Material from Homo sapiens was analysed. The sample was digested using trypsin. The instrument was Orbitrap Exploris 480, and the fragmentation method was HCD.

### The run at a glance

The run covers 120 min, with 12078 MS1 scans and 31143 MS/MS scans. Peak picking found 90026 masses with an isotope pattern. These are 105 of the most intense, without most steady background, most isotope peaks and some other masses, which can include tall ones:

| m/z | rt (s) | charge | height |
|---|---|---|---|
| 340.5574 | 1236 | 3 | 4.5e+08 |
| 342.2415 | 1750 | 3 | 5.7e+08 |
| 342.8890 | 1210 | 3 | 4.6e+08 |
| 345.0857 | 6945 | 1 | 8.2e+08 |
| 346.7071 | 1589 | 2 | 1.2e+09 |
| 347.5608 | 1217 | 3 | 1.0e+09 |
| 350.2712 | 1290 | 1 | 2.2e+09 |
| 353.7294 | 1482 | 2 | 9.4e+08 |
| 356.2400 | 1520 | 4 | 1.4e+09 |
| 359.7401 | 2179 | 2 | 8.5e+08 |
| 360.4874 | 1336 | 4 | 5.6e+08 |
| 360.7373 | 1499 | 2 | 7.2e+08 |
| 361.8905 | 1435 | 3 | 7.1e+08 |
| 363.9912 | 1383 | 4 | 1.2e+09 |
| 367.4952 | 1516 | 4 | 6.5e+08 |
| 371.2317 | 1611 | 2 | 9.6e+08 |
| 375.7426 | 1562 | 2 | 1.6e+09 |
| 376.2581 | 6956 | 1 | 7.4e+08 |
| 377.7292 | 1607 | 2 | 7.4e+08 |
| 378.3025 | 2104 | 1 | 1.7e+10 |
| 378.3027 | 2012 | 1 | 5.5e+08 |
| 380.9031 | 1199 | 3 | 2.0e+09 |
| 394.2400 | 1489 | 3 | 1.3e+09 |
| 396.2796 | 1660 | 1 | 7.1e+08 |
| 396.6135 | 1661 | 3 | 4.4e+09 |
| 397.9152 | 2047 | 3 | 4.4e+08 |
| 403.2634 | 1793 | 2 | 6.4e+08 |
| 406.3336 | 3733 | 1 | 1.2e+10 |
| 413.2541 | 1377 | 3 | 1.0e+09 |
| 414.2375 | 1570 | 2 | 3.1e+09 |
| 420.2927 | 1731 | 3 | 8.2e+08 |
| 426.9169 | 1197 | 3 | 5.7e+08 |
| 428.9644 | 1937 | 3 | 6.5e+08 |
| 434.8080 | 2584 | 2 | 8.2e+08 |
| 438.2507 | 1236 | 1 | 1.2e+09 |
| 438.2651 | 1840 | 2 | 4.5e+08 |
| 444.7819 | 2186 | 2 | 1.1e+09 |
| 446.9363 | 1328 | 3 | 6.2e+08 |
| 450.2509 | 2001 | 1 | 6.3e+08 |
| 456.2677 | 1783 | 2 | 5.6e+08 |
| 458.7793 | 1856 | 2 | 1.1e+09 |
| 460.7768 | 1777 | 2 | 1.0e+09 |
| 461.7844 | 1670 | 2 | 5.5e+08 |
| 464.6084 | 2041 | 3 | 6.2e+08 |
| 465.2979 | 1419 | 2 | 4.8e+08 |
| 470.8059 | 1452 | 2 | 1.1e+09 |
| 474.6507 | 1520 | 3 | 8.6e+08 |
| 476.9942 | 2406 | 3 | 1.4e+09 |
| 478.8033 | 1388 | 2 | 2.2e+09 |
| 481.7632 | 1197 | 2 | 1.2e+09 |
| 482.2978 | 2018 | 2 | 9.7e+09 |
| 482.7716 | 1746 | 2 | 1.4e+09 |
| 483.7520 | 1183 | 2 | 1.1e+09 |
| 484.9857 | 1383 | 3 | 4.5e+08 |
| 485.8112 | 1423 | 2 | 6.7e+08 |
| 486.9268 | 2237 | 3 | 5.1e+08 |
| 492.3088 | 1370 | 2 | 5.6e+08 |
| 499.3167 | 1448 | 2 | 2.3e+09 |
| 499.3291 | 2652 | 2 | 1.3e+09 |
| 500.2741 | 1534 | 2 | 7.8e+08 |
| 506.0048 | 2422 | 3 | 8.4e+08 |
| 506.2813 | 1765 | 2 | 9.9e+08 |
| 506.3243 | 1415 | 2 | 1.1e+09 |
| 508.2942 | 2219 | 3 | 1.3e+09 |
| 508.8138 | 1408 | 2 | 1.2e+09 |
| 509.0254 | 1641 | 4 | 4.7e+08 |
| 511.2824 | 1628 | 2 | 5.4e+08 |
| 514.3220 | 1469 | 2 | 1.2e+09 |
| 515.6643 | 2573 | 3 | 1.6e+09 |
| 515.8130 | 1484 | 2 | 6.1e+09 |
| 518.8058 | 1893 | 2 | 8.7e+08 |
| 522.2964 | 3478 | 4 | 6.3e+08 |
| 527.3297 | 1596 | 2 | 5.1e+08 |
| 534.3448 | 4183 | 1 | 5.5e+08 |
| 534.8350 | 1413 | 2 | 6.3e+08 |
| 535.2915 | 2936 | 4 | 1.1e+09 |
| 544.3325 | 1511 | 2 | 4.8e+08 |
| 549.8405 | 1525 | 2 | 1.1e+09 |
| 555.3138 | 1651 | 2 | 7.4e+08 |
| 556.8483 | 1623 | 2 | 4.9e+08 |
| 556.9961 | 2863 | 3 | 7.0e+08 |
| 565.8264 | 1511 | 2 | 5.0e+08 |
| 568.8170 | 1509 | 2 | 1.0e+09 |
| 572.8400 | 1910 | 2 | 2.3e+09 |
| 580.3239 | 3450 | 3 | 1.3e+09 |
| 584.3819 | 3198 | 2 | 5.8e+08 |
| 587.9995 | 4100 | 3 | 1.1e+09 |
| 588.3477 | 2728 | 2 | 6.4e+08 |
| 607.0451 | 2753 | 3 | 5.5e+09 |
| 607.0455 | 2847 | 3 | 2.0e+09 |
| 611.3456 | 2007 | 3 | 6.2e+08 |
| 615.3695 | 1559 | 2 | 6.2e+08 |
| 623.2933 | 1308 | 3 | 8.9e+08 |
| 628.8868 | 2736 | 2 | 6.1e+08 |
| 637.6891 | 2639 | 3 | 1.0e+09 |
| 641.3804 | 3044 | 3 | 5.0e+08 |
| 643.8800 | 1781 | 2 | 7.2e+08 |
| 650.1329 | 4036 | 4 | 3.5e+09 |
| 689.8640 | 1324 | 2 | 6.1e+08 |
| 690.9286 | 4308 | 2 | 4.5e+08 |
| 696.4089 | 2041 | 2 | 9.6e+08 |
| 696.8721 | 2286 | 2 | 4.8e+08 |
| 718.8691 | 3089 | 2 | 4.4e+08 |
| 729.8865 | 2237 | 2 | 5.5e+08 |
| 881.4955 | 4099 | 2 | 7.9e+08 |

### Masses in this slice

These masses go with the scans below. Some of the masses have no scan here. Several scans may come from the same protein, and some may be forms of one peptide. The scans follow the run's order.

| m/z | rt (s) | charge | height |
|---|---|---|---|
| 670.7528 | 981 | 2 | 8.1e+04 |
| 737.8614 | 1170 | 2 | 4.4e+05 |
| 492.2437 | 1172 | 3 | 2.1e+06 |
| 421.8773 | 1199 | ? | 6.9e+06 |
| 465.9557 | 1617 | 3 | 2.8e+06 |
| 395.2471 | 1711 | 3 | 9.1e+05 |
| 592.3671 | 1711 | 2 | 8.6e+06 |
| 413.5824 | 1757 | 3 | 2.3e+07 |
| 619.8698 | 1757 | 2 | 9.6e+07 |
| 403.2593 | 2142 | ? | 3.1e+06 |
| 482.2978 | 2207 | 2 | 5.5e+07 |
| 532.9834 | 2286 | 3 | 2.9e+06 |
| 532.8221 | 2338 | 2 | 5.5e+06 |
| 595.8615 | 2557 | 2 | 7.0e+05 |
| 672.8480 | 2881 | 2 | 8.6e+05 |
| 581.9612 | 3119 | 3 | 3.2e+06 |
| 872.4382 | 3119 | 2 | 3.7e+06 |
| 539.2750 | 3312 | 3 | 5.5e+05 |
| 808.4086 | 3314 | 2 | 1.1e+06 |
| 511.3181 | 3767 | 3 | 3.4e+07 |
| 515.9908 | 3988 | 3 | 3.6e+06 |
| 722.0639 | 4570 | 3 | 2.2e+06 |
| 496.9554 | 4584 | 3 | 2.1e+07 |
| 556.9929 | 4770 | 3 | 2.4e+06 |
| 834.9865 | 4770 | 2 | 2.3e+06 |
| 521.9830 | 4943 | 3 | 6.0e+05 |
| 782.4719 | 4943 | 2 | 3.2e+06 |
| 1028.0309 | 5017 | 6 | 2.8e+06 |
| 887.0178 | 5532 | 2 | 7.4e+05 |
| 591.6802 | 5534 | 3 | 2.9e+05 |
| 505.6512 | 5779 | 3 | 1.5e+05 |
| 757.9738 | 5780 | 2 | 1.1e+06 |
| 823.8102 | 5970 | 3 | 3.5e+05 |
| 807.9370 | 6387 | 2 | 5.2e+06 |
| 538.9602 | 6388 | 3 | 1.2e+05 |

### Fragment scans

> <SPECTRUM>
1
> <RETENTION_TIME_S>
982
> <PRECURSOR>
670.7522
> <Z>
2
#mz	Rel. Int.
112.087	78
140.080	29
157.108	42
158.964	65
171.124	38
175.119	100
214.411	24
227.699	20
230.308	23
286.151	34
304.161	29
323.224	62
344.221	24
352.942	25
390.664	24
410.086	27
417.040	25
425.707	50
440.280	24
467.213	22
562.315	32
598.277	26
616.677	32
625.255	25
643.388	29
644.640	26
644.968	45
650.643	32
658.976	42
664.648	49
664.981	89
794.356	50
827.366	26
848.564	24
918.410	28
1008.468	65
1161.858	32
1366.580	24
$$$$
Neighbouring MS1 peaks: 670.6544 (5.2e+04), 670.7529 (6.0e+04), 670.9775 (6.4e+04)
Plausible peptides: unknown

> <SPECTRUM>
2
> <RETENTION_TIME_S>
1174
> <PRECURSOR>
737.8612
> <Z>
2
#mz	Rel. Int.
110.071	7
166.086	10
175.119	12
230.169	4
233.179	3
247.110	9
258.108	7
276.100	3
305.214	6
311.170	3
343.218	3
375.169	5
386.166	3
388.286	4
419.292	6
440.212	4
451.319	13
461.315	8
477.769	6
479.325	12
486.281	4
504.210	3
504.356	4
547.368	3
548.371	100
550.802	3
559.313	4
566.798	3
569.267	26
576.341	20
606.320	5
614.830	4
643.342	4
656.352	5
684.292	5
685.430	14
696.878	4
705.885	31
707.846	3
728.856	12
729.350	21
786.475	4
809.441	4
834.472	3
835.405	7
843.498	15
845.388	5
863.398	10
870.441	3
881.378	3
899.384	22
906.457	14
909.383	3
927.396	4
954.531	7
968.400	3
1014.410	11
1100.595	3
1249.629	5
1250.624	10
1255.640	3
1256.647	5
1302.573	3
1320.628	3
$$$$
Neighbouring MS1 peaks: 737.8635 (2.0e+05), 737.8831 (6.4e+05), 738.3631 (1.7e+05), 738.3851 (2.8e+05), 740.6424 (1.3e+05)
Plausible peptides:
- (+304.21)-RDSQDGSSYR [0.98]
Fragment annotation:
y(5)	569.27
y(8)	899.38
p-NH3++	729.35
b(2)	576.34
b(5)	906.46
y(1)	175.12
p-H2O++	728.86
y(9)	1014.41
b(1)	461.32
cleaved tag	305.21
y(6)	684.29
b(2)-NH3	559.31
y(8)-H2O	881.38

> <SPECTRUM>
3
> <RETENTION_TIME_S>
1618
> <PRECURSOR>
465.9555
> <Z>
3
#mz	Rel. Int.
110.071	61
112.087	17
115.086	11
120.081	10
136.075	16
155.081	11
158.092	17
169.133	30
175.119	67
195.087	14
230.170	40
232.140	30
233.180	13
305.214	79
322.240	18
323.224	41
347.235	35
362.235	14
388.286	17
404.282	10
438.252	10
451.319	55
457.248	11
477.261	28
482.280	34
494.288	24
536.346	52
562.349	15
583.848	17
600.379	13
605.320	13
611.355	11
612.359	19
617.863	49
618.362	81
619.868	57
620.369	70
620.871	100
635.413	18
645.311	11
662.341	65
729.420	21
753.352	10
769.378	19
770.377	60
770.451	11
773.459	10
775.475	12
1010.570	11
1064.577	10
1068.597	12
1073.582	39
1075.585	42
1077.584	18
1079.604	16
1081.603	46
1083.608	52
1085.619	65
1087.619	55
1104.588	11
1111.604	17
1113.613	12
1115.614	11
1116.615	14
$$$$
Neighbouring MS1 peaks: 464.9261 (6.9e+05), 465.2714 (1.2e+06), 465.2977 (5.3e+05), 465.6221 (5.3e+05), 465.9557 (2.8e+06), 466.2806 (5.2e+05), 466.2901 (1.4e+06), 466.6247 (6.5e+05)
Plausible peptides:
- (+304.21)-VRGEAQK(+304.21) [0.85]
Fragment annotation:
cleaved tag	305.21
y(1)	451.32
b(4)-NH3	729.42
immonium R-NH3	112.09
y(2)-NH3	562.35
b(3)-NH3	600.38
b(1)	404.28

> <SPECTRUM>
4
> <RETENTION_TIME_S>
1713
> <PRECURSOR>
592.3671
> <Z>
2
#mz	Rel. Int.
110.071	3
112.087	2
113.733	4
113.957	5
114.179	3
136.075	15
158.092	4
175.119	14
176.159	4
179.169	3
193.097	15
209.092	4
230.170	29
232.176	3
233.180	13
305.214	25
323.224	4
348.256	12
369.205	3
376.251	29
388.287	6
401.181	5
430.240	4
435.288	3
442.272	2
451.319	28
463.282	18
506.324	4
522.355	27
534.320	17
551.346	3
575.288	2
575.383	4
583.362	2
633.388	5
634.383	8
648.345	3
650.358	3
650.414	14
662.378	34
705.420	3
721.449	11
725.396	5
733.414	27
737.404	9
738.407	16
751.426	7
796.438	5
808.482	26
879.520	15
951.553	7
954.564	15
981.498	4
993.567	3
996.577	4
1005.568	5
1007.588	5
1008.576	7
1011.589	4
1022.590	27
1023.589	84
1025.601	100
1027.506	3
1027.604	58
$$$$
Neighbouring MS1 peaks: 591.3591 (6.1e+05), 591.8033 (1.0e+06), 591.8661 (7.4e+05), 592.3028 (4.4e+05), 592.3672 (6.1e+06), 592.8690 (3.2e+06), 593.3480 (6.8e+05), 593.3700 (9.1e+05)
Plausible peptides:
- (+304.21)-ASAGAAK(+304.21) [0.95]
Fragment annotation:
b(5)	662.38
b(1)	376.25
y(1)	451.32
b(6)	733.41
y(2)	522.36
y(6)	808.48
cleaved tag	305.21
b(2)	463.28
b(3)	534.32
y(4)	650.41
a(1)	348.26
y(5)	721.45
a(5)	634.38
y(4)-NH3	633.39
y(3)-H2O	575.38
a(3)	506.32
a(6)	705.42
a(2)	435.29
p-H2O++	583.36

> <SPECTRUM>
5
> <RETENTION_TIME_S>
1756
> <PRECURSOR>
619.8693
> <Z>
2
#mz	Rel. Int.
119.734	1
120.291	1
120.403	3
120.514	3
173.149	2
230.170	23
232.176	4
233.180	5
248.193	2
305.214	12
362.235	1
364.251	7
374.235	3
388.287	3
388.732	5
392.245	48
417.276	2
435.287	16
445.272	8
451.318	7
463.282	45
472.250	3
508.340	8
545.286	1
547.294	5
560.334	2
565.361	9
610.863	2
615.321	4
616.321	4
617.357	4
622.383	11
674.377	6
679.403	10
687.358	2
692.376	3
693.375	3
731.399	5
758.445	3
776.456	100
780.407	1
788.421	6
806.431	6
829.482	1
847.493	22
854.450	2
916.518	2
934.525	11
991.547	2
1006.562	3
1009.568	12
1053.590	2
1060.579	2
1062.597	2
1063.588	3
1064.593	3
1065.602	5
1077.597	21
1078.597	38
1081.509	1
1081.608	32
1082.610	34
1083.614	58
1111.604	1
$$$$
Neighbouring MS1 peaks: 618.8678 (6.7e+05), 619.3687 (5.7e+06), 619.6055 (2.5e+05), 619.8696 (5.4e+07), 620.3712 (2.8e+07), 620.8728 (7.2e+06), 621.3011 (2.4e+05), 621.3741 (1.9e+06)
Plausible peptides:
- (+304.21)-SAPGGGGK(+304.21) [0.99]
Fragment annotation:
y(6)	776.46
b(1)	392.25
b(2)	463.28
y(7)	847.49
a(2)	435.29
cleaved tag	305.21
y(4)	622.38
y(5)	679.40
y(3)	565.36
b(2)-H2O	445.27
y(2)	508.34
y(1)	451.32
a(1)	364.25
b(7)	788.42
b(5)	674.38
b(6)	731.40
y(6)++	388.73
b(4)	617.36
p-H2O++	610.86
b(3)	560.33

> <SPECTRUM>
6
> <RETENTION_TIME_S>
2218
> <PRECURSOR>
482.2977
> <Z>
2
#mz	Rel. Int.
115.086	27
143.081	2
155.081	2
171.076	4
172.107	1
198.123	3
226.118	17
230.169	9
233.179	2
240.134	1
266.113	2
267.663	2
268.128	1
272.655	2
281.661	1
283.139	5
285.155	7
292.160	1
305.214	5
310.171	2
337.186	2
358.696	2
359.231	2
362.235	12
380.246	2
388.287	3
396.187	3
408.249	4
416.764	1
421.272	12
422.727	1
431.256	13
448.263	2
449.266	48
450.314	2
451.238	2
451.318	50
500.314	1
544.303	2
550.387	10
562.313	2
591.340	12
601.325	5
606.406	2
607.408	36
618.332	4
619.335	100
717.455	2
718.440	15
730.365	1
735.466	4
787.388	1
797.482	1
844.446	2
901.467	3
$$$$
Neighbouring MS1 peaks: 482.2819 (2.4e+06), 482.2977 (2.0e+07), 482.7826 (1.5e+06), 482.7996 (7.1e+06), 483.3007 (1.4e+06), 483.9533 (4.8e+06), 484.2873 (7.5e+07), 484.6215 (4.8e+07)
Plausible peptides: no confident match

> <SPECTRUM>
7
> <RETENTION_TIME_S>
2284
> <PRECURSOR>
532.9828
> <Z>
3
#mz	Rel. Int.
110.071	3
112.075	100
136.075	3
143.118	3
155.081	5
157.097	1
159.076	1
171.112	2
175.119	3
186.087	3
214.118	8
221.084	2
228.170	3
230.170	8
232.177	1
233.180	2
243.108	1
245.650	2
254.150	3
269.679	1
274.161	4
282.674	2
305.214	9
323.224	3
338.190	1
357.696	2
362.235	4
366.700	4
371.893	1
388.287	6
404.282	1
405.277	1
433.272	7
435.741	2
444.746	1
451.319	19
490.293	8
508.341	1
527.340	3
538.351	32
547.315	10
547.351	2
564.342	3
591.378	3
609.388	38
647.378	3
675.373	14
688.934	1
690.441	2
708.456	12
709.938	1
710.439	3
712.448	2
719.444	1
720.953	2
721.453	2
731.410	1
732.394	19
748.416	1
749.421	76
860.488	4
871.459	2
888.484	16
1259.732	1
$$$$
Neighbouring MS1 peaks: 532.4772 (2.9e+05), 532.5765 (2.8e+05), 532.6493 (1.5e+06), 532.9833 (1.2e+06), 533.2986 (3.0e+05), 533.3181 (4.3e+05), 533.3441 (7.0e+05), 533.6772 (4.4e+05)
Plausible peptides:
- (+304.21)-DSPAGRGLSK(+304.21) isolated at M+1 [0.99]
Fragment annotation:
y(2)	538.35
y(1)	451.32
b(6)	888.48
y(4)	708.46
cleaved tag	305.21
a(6)	860.49
b(6)-H2O++	435.74
b(6)-NH3	871.46
y(4)-H2O	690.44
y(2)++	269.68
b(6)++	444.75

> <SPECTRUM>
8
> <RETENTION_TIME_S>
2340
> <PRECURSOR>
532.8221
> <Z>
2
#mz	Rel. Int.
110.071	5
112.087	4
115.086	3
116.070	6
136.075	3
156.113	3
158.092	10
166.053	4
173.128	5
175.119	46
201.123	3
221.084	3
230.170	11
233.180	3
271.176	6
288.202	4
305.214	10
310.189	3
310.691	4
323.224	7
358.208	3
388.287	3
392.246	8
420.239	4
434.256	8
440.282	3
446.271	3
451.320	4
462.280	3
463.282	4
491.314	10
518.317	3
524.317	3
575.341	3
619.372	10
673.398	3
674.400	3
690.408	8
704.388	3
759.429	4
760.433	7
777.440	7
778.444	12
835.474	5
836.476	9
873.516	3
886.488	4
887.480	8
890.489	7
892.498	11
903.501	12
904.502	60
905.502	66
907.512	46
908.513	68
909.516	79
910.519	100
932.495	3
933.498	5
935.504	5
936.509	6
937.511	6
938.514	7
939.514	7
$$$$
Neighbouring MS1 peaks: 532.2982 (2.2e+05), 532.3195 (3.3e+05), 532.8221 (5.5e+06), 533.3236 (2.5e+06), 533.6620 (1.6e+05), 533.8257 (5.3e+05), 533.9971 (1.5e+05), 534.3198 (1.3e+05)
Plausible peptides:
- (+304.21)-SVQASLR [0.99]
Fragment annotation:
y(1)	175.12
cleaved tag	305.21
b(3)	619.37
y(1)-NH3	158.09
b(2)	491.31
b(1)	392.25
b(4)	690.41
b(5)	777.44
y(2)-NH3	271.18
b(5)-H2O	759.43
y(2)	288.20
immonium R-NH3	112.09
y(4)	446.27
y(6)	673.40
y(3)-NH3	358.21

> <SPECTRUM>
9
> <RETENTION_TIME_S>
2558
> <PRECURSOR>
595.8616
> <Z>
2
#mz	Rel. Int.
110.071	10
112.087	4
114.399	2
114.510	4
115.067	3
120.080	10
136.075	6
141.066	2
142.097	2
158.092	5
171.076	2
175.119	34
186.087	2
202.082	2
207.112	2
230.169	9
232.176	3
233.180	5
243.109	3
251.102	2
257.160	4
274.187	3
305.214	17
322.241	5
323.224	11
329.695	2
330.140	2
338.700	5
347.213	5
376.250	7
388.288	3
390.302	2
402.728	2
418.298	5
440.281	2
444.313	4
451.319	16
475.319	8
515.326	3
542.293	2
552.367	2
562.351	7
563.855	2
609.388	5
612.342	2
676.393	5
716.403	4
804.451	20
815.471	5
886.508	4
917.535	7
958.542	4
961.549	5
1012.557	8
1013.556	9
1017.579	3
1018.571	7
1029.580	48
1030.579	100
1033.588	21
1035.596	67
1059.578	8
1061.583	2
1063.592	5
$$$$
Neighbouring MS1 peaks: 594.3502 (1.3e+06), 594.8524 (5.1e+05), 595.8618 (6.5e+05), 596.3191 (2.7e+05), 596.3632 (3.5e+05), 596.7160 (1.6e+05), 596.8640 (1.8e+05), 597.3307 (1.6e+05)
Plausible peptides:
- (+304.21)-AVSNQIVR [0.99]
Fragment annotation:
y(1)	175.12
b(5)	804.45
cleaved tag	305.21
b(2)	475.32
b(6)	917.54
b(3)	562.35
b(1)	376.25
y(7)	815.47
b(4)	676.39
y(1)-NH3	158.09
y(2)-NH3	257.16
y(6)	716.40
immonium R-NH3	112.09
y(4)	515.33
y(2)	274.19
int(SNQ)	330.14
y(5)-NH3	612.34

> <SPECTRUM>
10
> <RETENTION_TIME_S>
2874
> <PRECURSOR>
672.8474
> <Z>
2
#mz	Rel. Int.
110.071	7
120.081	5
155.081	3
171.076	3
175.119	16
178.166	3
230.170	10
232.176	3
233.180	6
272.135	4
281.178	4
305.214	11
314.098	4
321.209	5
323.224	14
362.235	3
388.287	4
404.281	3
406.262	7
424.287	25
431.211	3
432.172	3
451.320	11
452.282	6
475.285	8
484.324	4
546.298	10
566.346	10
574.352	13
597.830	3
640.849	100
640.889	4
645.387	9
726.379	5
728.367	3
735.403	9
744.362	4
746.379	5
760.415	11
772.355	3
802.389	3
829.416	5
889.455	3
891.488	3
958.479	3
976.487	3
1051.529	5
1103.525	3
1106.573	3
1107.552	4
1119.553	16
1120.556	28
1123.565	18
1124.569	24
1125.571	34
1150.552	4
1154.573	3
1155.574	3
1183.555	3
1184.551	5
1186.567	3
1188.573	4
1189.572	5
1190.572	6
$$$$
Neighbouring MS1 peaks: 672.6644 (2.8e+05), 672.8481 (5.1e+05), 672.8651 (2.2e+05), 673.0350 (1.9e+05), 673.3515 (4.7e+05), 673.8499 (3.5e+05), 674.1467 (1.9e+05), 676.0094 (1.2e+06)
Plausible peptides:
- (+304.21)-FM(+15.99)AEVGTNR [0.90]
Fragment annotation:
p-CH4SO++	640.85
a(1)	424.29
y(1)	175.12
cleaved tag	305.21
y(5)	546.30
b(4)-CH4SO	735.40
b(1)	452.28
y(8)-CH4SO	829.42
immonium F	120.08
y(7)	746.38
y(2)-NH3	272.14
b(6)-CH4SO	891.49
y(7)-H2O	728.37
b(8)-CH4SO	1106.57

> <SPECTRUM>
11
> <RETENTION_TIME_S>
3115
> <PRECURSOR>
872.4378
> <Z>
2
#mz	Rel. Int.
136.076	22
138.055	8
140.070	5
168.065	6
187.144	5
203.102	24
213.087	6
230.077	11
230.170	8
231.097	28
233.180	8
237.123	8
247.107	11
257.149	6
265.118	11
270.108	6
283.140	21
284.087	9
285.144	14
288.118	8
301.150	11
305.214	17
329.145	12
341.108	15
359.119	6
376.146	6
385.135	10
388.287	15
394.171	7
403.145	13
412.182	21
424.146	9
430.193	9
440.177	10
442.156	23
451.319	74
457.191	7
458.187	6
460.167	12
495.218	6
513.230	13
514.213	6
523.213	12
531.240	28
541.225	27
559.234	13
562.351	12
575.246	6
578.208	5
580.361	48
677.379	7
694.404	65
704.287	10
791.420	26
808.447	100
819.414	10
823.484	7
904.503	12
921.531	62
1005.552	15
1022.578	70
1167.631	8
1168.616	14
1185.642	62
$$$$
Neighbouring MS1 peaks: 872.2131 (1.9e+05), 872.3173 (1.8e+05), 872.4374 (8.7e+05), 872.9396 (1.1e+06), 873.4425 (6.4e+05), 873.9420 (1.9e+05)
Plausible peptides:
- TEGDGVYTLNNEK(+304.21) [0.99]
Fragment annotation:
y(4)	808.45
y(1)	451.32
y(6)	1022.58
y(3)	694.40
y(5)	921.53
y(7)	1185.64
y(2)	580.36
b(2)	231.10
a(6)	531.24
b(6)-H2O	541.23
y(4)-NH3	791.42
a(2)	203.10
b(5)-H2O	442.16
immonium Y	136.08
cleaved tag	305.21
y(6)-NH3	1005.55
y(7)-NH3	1168.62
b(4)	403.15
b(6)	559.23
int(GDGV)	329.15
y(2)-H2O	562.35
b(5)	460.17
y(5)-NH3	904.50
int(GDG)	230.08
int(YT)	265.12
int(YT-H2O)	247.11
b(4)-H2O	385.14
b(7)-H2O	704.29
y(7)-H2O	1167.63
b(3)	288.12
int(YT-CO)	237.12
y(3)-NH3	677.38
b(2)-H2O	213.09
b(3)-H2O	270.11
int(EGDG)	359.12

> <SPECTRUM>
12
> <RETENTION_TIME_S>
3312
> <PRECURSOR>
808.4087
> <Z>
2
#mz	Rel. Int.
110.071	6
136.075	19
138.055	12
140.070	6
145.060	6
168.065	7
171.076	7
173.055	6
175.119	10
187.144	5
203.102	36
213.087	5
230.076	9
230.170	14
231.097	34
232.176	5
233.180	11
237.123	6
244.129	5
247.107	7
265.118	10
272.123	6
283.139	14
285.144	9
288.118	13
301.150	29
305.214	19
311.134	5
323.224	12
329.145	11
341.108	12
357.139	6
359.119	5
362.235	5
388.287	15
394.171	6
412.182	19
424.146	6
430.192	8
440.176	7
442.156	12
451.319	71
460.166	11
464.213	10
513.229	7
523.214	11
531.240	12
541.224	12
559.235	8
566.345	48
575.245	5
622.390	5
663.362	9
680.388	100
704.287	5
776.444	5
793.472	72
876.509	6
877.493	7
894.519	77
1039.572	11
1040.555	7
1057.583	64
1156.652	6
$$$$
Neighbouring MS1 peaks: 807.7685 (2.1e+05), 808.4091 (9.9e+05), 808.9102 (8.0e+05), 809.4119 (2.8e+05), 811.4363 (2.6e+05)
Plausible peptides:
- TEGDGVYTLNDK(+304.21) [0.99]
Fragment annotation:
y(3)	680.39
y(5)	894.52
y(4)	793.47
y(1)	451.32
y(6)	1057.58
y(2)	566.35
a(2)	203.10
b(2)	231.10
immonium Y	136.08
cleaved tag	305.21
b(3)	288.12
b(6)-H2O	541.22
b(5)-H2O	442.16
a(6)	531.24
int(GDGV)	329.15
y(6)-H2O	1039.57
b(5)	460.17
int(YT)	265.12
int(ND)	230.08
y(3)-NH3	663.36
b(6)	559.24
y(5)-NH3	877.49
y(6)-NH3	1040.56
int(YT-H2O)	247.11
y(5)-H2O	876.51
int(YT-CO)	237.12
int(GD)	173.06
y(7)	1156.65
int(GD-CO)	145.06
int(DGV)	272.12
b(7)-H2O	704.29
b(2)-H2O	213.09
int(EGDG)	359.12
y(4)-NH3	776.44

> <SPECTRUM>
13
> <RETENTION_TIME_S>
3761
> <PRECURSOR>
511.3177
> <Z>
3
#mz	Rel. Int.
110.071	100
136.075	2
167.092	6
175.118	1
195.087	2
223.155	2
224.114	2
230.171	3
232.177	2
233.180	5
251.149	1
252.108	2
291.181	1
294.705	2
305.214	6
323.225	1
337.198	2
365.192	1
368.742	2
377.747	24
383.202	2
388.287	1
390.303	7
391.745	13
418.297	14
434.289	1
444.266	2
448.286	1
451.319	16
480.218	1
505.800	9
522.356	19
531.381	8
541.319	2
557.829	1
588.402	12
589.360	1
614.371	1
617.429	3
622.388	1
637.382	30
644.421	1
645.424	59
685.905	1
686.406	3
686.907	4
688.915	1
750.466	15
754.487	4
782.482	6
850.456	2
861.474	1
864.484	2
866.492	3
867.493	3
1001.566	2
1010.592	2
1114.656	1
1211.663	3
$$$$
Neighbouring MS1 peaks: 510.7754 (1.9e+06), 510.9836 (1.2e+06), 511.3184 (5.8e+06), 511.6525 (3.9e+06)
Plausible peptides:
- (+304.21)-ILGGHLDAK(+304.21) [0.99]
Fragment annotation:
immonium H	110.07
b(4)	645.42
y(3)	637.38
y(2)	522.36
y(1)	451.32
y(4)	750.47
b(1)	418.30
b(5)++	391.75
b(3)	588.40
b(7)++	505.80
b(2)	531.38
a(1)	390.30
cleaved tag	305.21
int(GH-CO)	167.09
b(5)	782.48
a(5)	754.49
a(4)	617.43
y(7)	1001.57
int(HL-CO)	223.16
y(5)++	444.27
int(GGH)	252.11
b(7)	1010.59
b(8)++	541.32
int(GH)	195.09
y(8)	1114.66
y(1)-NH3	434.29
int(LGGH)	365.19
b(6)++	448.29
int(HL)	251.15
y(8)++	557.83

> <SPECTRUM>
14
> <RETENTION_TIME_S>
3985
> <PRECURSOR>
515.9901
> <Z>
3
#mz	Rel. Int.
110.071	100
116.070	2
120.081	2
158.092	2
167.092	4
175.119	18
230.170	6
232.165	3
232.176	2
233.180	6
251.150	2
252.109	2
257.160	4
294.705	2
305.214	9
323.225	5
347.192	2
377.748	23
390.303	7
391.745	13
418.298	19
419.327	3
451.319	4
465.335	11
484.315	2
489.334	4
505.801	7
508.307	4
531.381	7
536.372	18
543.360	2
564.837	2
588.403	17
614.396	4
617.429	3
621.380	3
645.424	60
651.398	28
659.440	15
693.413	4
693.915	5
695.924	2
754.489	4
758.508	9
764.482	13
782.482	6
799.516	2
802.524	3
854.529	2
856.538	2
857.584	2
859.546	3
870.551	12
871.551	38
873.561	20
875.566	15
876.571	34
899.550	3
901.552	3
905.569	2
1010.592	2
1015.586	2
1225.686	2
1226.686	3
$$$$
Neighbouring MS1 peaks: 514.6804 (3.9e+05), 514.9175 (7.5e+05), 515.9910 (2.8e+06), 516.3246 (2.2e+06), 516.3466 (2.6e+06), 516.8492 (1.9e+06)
Plausible peptides: not identified

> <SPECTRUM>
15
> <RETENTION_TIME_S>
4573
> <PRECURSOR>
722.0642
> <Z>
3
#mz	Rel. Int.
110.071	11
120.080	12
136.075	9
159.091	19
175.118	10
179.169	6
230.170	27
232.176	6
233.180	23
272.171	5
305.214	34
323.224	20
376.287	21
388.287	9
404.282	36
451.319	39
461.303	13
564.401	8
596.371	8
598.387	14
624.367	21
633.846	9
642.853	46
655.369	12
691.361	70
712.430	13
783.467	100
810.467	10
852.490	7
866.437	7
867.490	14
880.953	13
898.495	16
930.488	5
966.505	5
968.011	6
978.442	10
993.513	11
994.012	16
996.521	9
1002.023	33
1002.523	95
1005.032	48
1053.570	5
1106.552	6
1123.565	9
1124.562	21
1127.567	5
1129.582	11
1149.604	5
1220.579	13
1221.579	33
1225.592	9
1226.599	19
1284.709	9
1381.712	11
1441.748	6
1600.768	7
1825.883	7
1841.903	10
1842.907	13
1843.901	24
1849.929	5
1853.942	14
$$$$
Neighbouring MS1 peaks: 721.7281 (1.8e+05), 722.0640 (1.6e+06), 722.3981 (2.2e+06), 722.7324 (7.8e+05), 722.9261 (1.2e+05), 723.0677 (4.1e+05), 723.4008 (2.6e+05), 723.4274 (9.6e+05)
Plausible peptides:
- (+304.21)-VGYVSGWGRN(+0.98)ANFK(+304.21) [0.99]
Fragment annotation:
y(4)	783.47
b(10)++	691.36
y(1)	451.32
b(1)	404.28
cleaved tag	305.21
b(3)	624.37
a(1)	376.29
immonium W	159.09
y(5)	898.50
y(2)	598.39
b(6)	867.49
b(2)	461.30
y(13)++	880.95
y(3)	712.43
immonium F	120.08
b(10)	1381.71
b(5)	810.47
immonium Y	136.08
b(9)++	633.85
a(3)	596.37
y(10)	1441.75
b(7)	1053.57

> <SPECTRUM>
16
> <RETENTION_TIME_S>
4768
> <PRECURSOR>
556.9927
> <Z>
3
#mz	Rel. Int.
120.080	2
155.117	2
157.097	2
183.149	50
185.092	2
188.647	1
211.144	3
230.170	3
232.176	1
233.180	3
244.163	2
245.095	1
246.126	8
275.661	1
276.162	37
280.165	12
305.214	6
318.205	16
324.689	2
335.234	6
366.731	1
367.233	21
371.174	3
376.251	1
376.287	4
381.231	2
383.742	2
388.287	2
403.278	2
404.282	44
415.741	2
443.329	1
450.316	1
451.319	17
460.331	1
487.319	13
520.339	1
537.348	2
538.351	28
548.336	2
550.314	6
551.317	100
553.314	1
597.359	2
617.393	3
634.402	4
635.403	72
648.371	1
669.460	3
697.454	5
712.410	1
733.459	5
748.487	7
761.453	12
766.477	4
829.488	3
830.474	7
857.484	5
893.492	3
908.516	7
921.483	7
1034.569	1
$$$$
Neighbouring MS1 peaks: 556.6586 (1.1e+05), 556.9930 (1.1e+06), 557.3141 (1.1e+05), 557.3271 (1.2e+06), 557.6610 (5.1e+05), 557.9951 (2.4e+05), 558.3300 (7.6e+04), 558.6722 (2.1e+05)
Plausible peptides:
- (+304.21)-VM(+15.99)PIC(+57.02)LPSK(+304.21) [0.99]
Fragment annotation:
b(2)	551.32
y(3)	635.40
int(PI-CO)	183.15
b(1)	404.28
y(2)	538.35
y(1)	451.32
y(3)++	318.21
b(2)-CH4SO	487.32
b(4)	761.45
b(5)	921.48
y(5)	908.52
y(4)	748.49
cleaved tag	305.21
b(5)-CH4SO	857.48
a(4)	733.46
b(4)-CH4SO	697.45
a(1)	376.29
int(PIC(+57.02))	371.17
a(5)	893.49
int(PI)	211.14
y(3)-H2O	617.39
int(PS-CO)	157.10
int(PS)	185.09
y(2)-H2O	520.34
b(3)	648.37
b(6)	1034.57
int(M(+15.99)P)	245.10

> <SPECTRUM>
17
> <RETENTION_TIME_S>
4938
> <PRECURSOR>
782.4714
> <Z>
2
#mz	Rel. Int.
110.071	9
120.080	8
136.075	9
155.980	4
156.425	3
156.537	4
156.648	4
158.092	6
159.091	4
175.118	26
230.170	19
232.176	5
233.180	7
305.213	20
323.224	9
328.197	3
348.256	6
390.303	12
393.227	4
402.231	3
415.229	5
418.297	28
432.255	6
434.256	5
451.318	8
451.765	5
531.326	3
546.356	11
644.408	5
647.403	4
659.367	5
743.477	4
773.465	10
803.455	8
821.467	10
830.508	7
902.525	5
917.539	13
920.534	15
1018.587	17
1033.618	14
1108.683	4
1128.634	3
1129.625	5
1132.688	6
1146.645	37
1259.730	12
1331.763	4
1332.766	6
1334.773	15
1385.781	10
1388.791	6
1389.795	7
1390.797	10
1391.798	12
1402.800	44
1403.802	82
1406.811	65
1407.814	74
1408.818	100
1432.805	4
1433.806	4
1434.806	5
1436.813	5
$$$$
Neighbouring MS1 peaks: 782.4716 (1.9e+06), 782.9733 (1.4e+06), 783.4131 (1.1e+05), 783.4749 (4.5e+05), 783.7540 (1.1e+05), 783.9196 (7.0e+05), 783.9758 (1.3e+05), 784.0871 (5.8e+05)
Plausible peptides:
- (+304.21)-LQTSSVLVSGLR [0.99]
Fragment annotation:
y(11)	1146.65
b(1)	418.30
y(1)	175.12
cleaved tag	305.21
y(10)	1018.59
b(6)	920.53
b(7)	1033.62
y(9)	917.54
a(1)	390.30
b(2)	546.36
b(5)	821.47
p-H2O++	773.47
b(5)-H2O	803.46
y(8)	830.51
y(1)-NH3	158.09
b(8)	1132.69
y(4)	432.26
y(11)-NH3	1129.63
y(6)	644.41
y(4)-NH3	415.23
b(6)-H2O	902.53
b(3)	647.40
y(7)	743.48
y(5)	531.33
y(11)-H2O	1128.63
y(3)-NH3	328.20

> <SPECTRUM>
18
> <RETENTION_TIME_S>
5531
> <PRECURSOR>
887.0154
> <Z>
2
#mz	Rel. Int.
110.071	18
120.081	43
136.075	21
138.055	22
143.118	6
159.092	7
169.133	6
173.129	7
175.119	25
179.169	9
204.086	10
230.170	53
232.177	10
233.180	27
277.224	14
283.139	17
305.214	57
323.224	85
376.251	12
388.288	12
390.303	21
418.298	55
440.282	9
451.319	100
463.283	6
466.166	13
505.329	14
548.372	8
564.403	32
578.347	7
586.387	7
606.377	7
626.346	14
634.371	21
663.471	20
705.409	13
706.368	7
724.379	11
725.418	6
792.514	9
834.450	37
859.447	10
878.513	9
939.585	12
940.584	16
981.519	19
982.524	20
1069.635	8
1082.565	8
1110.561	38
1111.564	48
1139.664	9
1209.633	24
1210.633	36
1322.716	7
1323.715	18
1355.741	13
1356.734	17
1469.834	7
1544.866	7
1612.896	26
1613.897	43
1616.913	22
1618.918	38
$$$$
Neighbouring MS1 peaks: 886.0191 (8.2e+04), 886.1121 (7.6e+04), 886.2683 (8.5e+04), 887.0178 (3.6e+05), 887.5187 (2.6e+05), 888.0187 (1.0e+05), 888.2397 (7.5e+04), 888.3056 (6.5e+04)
Plausible peptides:
- (+304.21)-LSEAEFEVLK(+304.21) [0.99]
Fragment annotation:
y(1)	451.32
cleaved tag	305.21
b(1)	418.30
b(7) M+1	1111.56
immonium F	120.08
b(7)	1110.56
b(5)	834.45
y(2)	564.40
b(8)	1209.63
a(1)	390.30
b(3)	634.37
y(3)	663.47
b(6) M+1	982.52
b(6)	981.52
y(9) M+1	1356.73
y(8)-NH3++	626.35
b(2)	505.33
y(9)	1355.74
b(4)	705.41
y(5)	939.59
y(7)	1139.66
y(4)	792.51
a(7)	1082.57
a(3)	606.38
b(9)	1322.72

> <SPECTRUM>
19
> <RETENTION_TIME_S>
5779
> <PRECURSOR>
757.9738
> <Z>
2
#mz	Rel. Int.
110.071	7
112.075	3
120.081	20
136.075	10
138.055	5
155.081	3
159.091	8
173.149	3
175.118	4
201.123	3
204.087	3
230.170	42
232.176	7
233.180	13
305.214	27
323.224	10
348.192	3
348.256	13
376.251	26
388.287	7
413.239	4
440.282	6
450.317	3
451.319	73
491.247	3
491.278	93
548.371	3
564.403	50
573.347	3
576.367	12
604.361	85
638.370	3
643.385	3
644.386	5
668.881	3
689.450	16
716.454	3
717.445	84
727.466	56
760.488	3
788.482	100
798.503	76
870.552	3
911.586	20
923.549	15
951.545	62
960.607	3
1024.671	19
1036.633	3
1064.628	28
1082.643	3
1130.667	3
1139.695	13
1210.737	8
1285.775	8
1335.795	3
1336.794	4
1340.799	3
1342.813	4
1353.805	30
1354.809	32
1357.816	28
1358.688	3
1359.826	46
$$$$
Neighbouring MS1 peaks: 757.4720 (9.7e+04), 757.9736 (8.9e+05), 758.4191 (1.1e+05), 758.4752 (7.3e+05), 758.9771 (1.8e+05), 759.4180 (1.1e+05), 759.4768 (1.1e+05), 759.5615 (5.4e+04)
Plausible peptides:
- (+304.21)-ADLIAYLK(+304.21) [0.99]
Fragment annotation:
b(5)	788.48
b(2)	491.28
b(3)	604.36
b(4)	717.45
y(4)	798.50
y(1)	451.32
b(6)	951.55
y(3)	727.47
y(2)	564.40
b(7)	1064.63
cleaved tag	305.21
b(1)	376.25
y(5)	911.59
y(6)	1024.67
a(4)	689.45
a(6)	923.55
a(1)	348.26
y(7)	1139.70
a(3)	576.37
immonium Y	136.08
int(DLIA)	413.24
a(5)	760.49
int(IAY)	348.19
a(7)	1036.63

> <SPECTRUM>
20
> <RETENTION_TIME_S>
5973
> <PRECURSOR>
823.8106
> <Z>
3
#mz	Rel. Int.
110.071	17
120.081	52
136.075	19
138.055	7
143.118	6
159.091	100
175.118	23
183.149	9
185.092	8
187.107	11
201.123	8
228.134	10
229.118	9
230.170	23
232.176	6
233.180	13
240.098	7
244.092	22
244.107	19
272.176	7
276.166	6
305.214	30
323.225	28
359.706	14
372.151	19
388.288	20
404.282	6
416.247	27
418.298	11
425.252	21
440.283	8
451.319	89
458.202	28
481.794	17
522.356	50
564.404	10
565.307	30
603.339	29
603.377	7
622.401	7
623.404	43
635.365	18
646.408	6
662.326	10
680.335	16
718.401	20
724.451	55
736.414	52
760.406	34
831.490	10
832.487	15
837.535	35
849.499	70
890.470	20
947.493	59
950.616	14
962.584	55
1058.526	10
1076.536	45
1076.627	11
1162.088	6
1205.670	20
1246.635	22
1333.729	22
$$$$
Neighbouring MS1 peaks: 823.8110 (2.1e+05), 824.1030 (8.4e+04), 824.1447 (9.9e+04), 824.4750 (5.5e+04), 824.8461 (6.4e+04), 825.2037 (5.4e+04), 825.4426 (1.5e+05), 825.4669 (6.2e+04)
Plausible peptides:
- (+304.21)-TTGATLINEQWLLTTAK(+304.21) [0.99]
Fragment annotation:
immonium W	159.09
y(1)	451.32
b(6)	849.50
b(7)	962.58
y(4)	724.45
b(5)	736.41
y(2)	522.36
y(3)	623.40
y(5)	837.54
cleaved tag	305.21
int(NE)	244.09
b(10)	1333.73
b(5)-H2O	718.40
b(9)	1205.67
int(NEQ)	372.15
b(4)	635.37
y(6)	950.62
b(8)	1076.63
b(6)-H2O	831.49
int(IN)	228.13

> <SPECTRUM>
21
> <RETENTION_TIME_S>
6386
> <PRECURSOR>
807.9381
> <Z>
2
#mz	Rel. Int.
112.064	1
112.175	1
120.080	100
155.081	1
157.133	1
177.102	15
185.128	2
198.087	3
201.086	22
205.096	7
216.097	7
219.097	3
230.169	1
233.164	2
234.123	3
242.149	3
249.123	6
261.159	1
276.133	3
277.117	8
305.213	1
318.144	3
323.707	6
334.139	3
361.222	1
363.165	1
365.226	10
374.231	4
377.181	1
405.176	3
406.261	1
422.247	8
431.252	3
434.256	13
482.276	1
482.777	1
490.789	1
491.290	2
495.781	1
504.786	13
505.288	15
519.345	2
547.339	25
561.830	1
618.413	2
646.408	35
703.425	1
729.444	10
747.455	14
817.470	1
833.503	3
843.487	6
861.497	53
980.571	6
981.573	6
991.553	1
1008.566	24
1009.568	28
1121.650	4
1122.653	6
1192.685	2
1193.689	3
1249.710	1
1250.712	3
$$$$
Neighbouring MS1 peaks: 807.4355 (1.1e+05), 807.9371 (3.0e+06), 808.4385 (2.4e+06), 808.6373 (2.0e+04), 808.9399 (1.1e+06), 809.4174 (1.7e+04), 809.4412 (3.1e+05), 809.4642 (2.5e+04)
Plausible peptides:
- (+304.21)-EIVTNFLAGFEA [0.99]
Fragment annotation:
immonium F	120.08
b(5)	861.50
b(3)	646.41
b(6) M+1	1009.57
b(2)	547.34
b(6)	1008.57
y(2)-H2O	201.09
int(GF-CO)	177.10
b(4)	747.46
b(1)	434.26
b(4)-H2O	729.44
int(FE)	277.12
int(TN)	216.10
int(GF)	205.10
b(5)-H2O	843.49
a(6) M+1	981.57
a(6)	980.57
b(7) M+1	1122.65
int(FE-CO)	249.12
b(7)	1121.65
y(2)	219.10
int(AGF)	276.13
int(TN-H2O)	198.09
a(5)	833.50
y(4)-H2O	405.18
int(LAG)	242.15
int(GFE)	334.14
int(LA)	185.13
a(2)	519.35
a(3)	618.41
int(FL-CO)	233.16
b(8)	1192.69
int(FL)	261.16
int(LA-CO)	157.13
int(TNF)	363.17
a(1)	406.26
b(9)	1249.71
cleaved tag	305.21

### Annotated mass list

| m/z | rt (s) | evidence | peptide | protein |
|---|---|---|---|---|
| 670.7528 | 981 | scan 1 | not assigned | - |
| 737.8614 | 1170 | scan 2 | (+304.21)-RDSQDGSSYR | LASP1 |
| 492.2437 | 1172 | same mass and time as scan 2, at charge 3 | (+304.21)-RDSQDGSSYR | LASP1 |
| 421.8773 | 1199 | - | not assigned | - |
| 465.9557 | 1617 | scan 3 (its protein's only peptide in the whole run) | (+304.21)-VRGEAQK(+304.21) | EXOC6B (rests on one peptide) |
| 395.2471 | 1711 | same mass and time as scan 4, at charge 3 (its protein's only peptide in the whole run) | (+304.21)-ASAGAAK(+304.21) | NNT (rests on one peptide) |
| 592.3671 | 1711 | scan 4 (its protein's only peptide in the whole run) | (+304.21)-ASAGAAK(+304.21) | NNT (rests on one peptide) |
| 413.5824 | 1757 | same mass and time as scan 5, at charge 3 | (+304.21)-SAPGGGGK(+304.21) | LASP1 |
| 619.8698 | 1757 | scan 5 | (+304.21)-SAPGGGGK(+304.21) | LASP1 |
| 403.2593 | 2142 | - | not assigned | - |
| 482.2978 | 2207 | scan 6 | not assigned | - |
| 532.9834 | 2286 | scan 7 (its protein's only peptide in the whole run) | (+304.21)-DSPAGRGLSK(+304.21) isolated at M+1 | INAVA (rests on one peptide) |
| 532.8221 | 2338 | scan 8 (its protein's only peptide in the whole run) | (+304.21)-SVQASLR | SUSD2 (rests on one peptide) |
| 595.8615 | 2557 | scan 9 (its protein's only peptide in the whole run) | (+304.21)-AVSNQIVR | EPX (rests on one peptide) |
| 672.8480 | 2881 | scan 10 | (+304.21)-FM(+15.99)AEVGTNR | STAT6 |
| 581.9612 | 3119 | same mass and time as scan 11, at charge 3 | TEGDGVYTLNNEK(+304.21) | HP |
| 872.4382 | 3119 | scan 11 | TEGDGVYTLNNEK(+304.21) | HP |
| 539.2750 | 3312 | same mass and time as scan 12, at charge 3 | TEGDGVYTLNDK(+304.21) | HP (or a close relative) |
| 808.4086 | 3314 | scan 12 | TEGDGVYTLNDK(+304.21) | HP (or a close relative) |
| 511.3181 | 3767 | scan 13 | (+304.21)-ILGGHLDAK(+304.21) | HP (or a close relative) |
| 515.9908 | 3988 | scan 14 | not assigned | - |
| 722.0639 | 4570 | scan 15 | (+304.21)-VGYVSGWGRN(+0.98)ANFK(+304.21) | HP |
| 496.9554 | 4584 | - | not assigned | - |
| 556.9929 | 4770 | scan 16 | (+304.21)-VM(+15.99)PIC(+57.02)LPSK(+304.21) | HP (or a close relative) |
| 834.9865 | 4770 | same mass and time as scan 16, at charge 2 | (+304.21)-VM(+15.99)PIC(+57.02)LPSK(+304.21) | HP (or a close relative) |
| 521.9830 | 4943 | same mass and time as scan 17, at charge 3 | (+304.21)-LQTSSVLVSGLR | UBA1 |
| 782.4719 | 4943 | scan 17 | (+304.21)-LQTSSVLVSGLR | UBA1 |
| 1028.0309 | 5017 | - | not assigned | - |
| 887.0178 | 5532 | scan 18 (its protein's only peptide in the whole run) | (+304.21)-LSEAEFEVLK(+304.21) | VWF (rests on one peptide) |
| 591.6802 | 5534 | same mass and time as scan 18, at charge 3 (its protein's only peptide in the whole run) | (+304.21)-LSEAEFEVLK(+304.21) | VWF (rests on one peptide) |
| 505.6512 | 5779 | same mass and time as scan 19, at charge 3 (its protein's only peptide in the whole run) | (+304.21)-ADLIAYLK(+304.21) | CYCS (rests on one peptide) |
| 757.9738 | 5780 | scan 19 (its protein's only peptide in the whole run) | (+304.21)-ADLIAYLK(+304.21) | CYCS (rests on one peptide) |
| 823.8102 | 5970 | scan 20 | (+304.21)-TTGATLINEQWLLTTAK(+304.21) | HP (or a close relative) |
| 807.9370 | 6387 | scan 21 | (+304.21)-EIVTNFLAGFEA | ATP5F1A |
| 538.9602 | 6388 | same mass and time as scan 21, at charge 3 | (+304.21)-EIVTNFLAGFEA | ATP5F1A |

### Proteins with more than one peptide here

- Scans 2 and 5: 2 peptides of LIM and SH3 domain protein 1 (LASP1, Q14847). These scans cover residues 144-153 and 198-205 of its 261 residues.
- Scans 11, 12, 13, 15, 16 and 20: 6 peptides of Haptoglobin (HP, P00738). These scans cover residues 60-71, 119-131, 162-170, 186-202, 262-270 and 278-291 of its 406 residues. 4 of the peptides could also come from a close relative.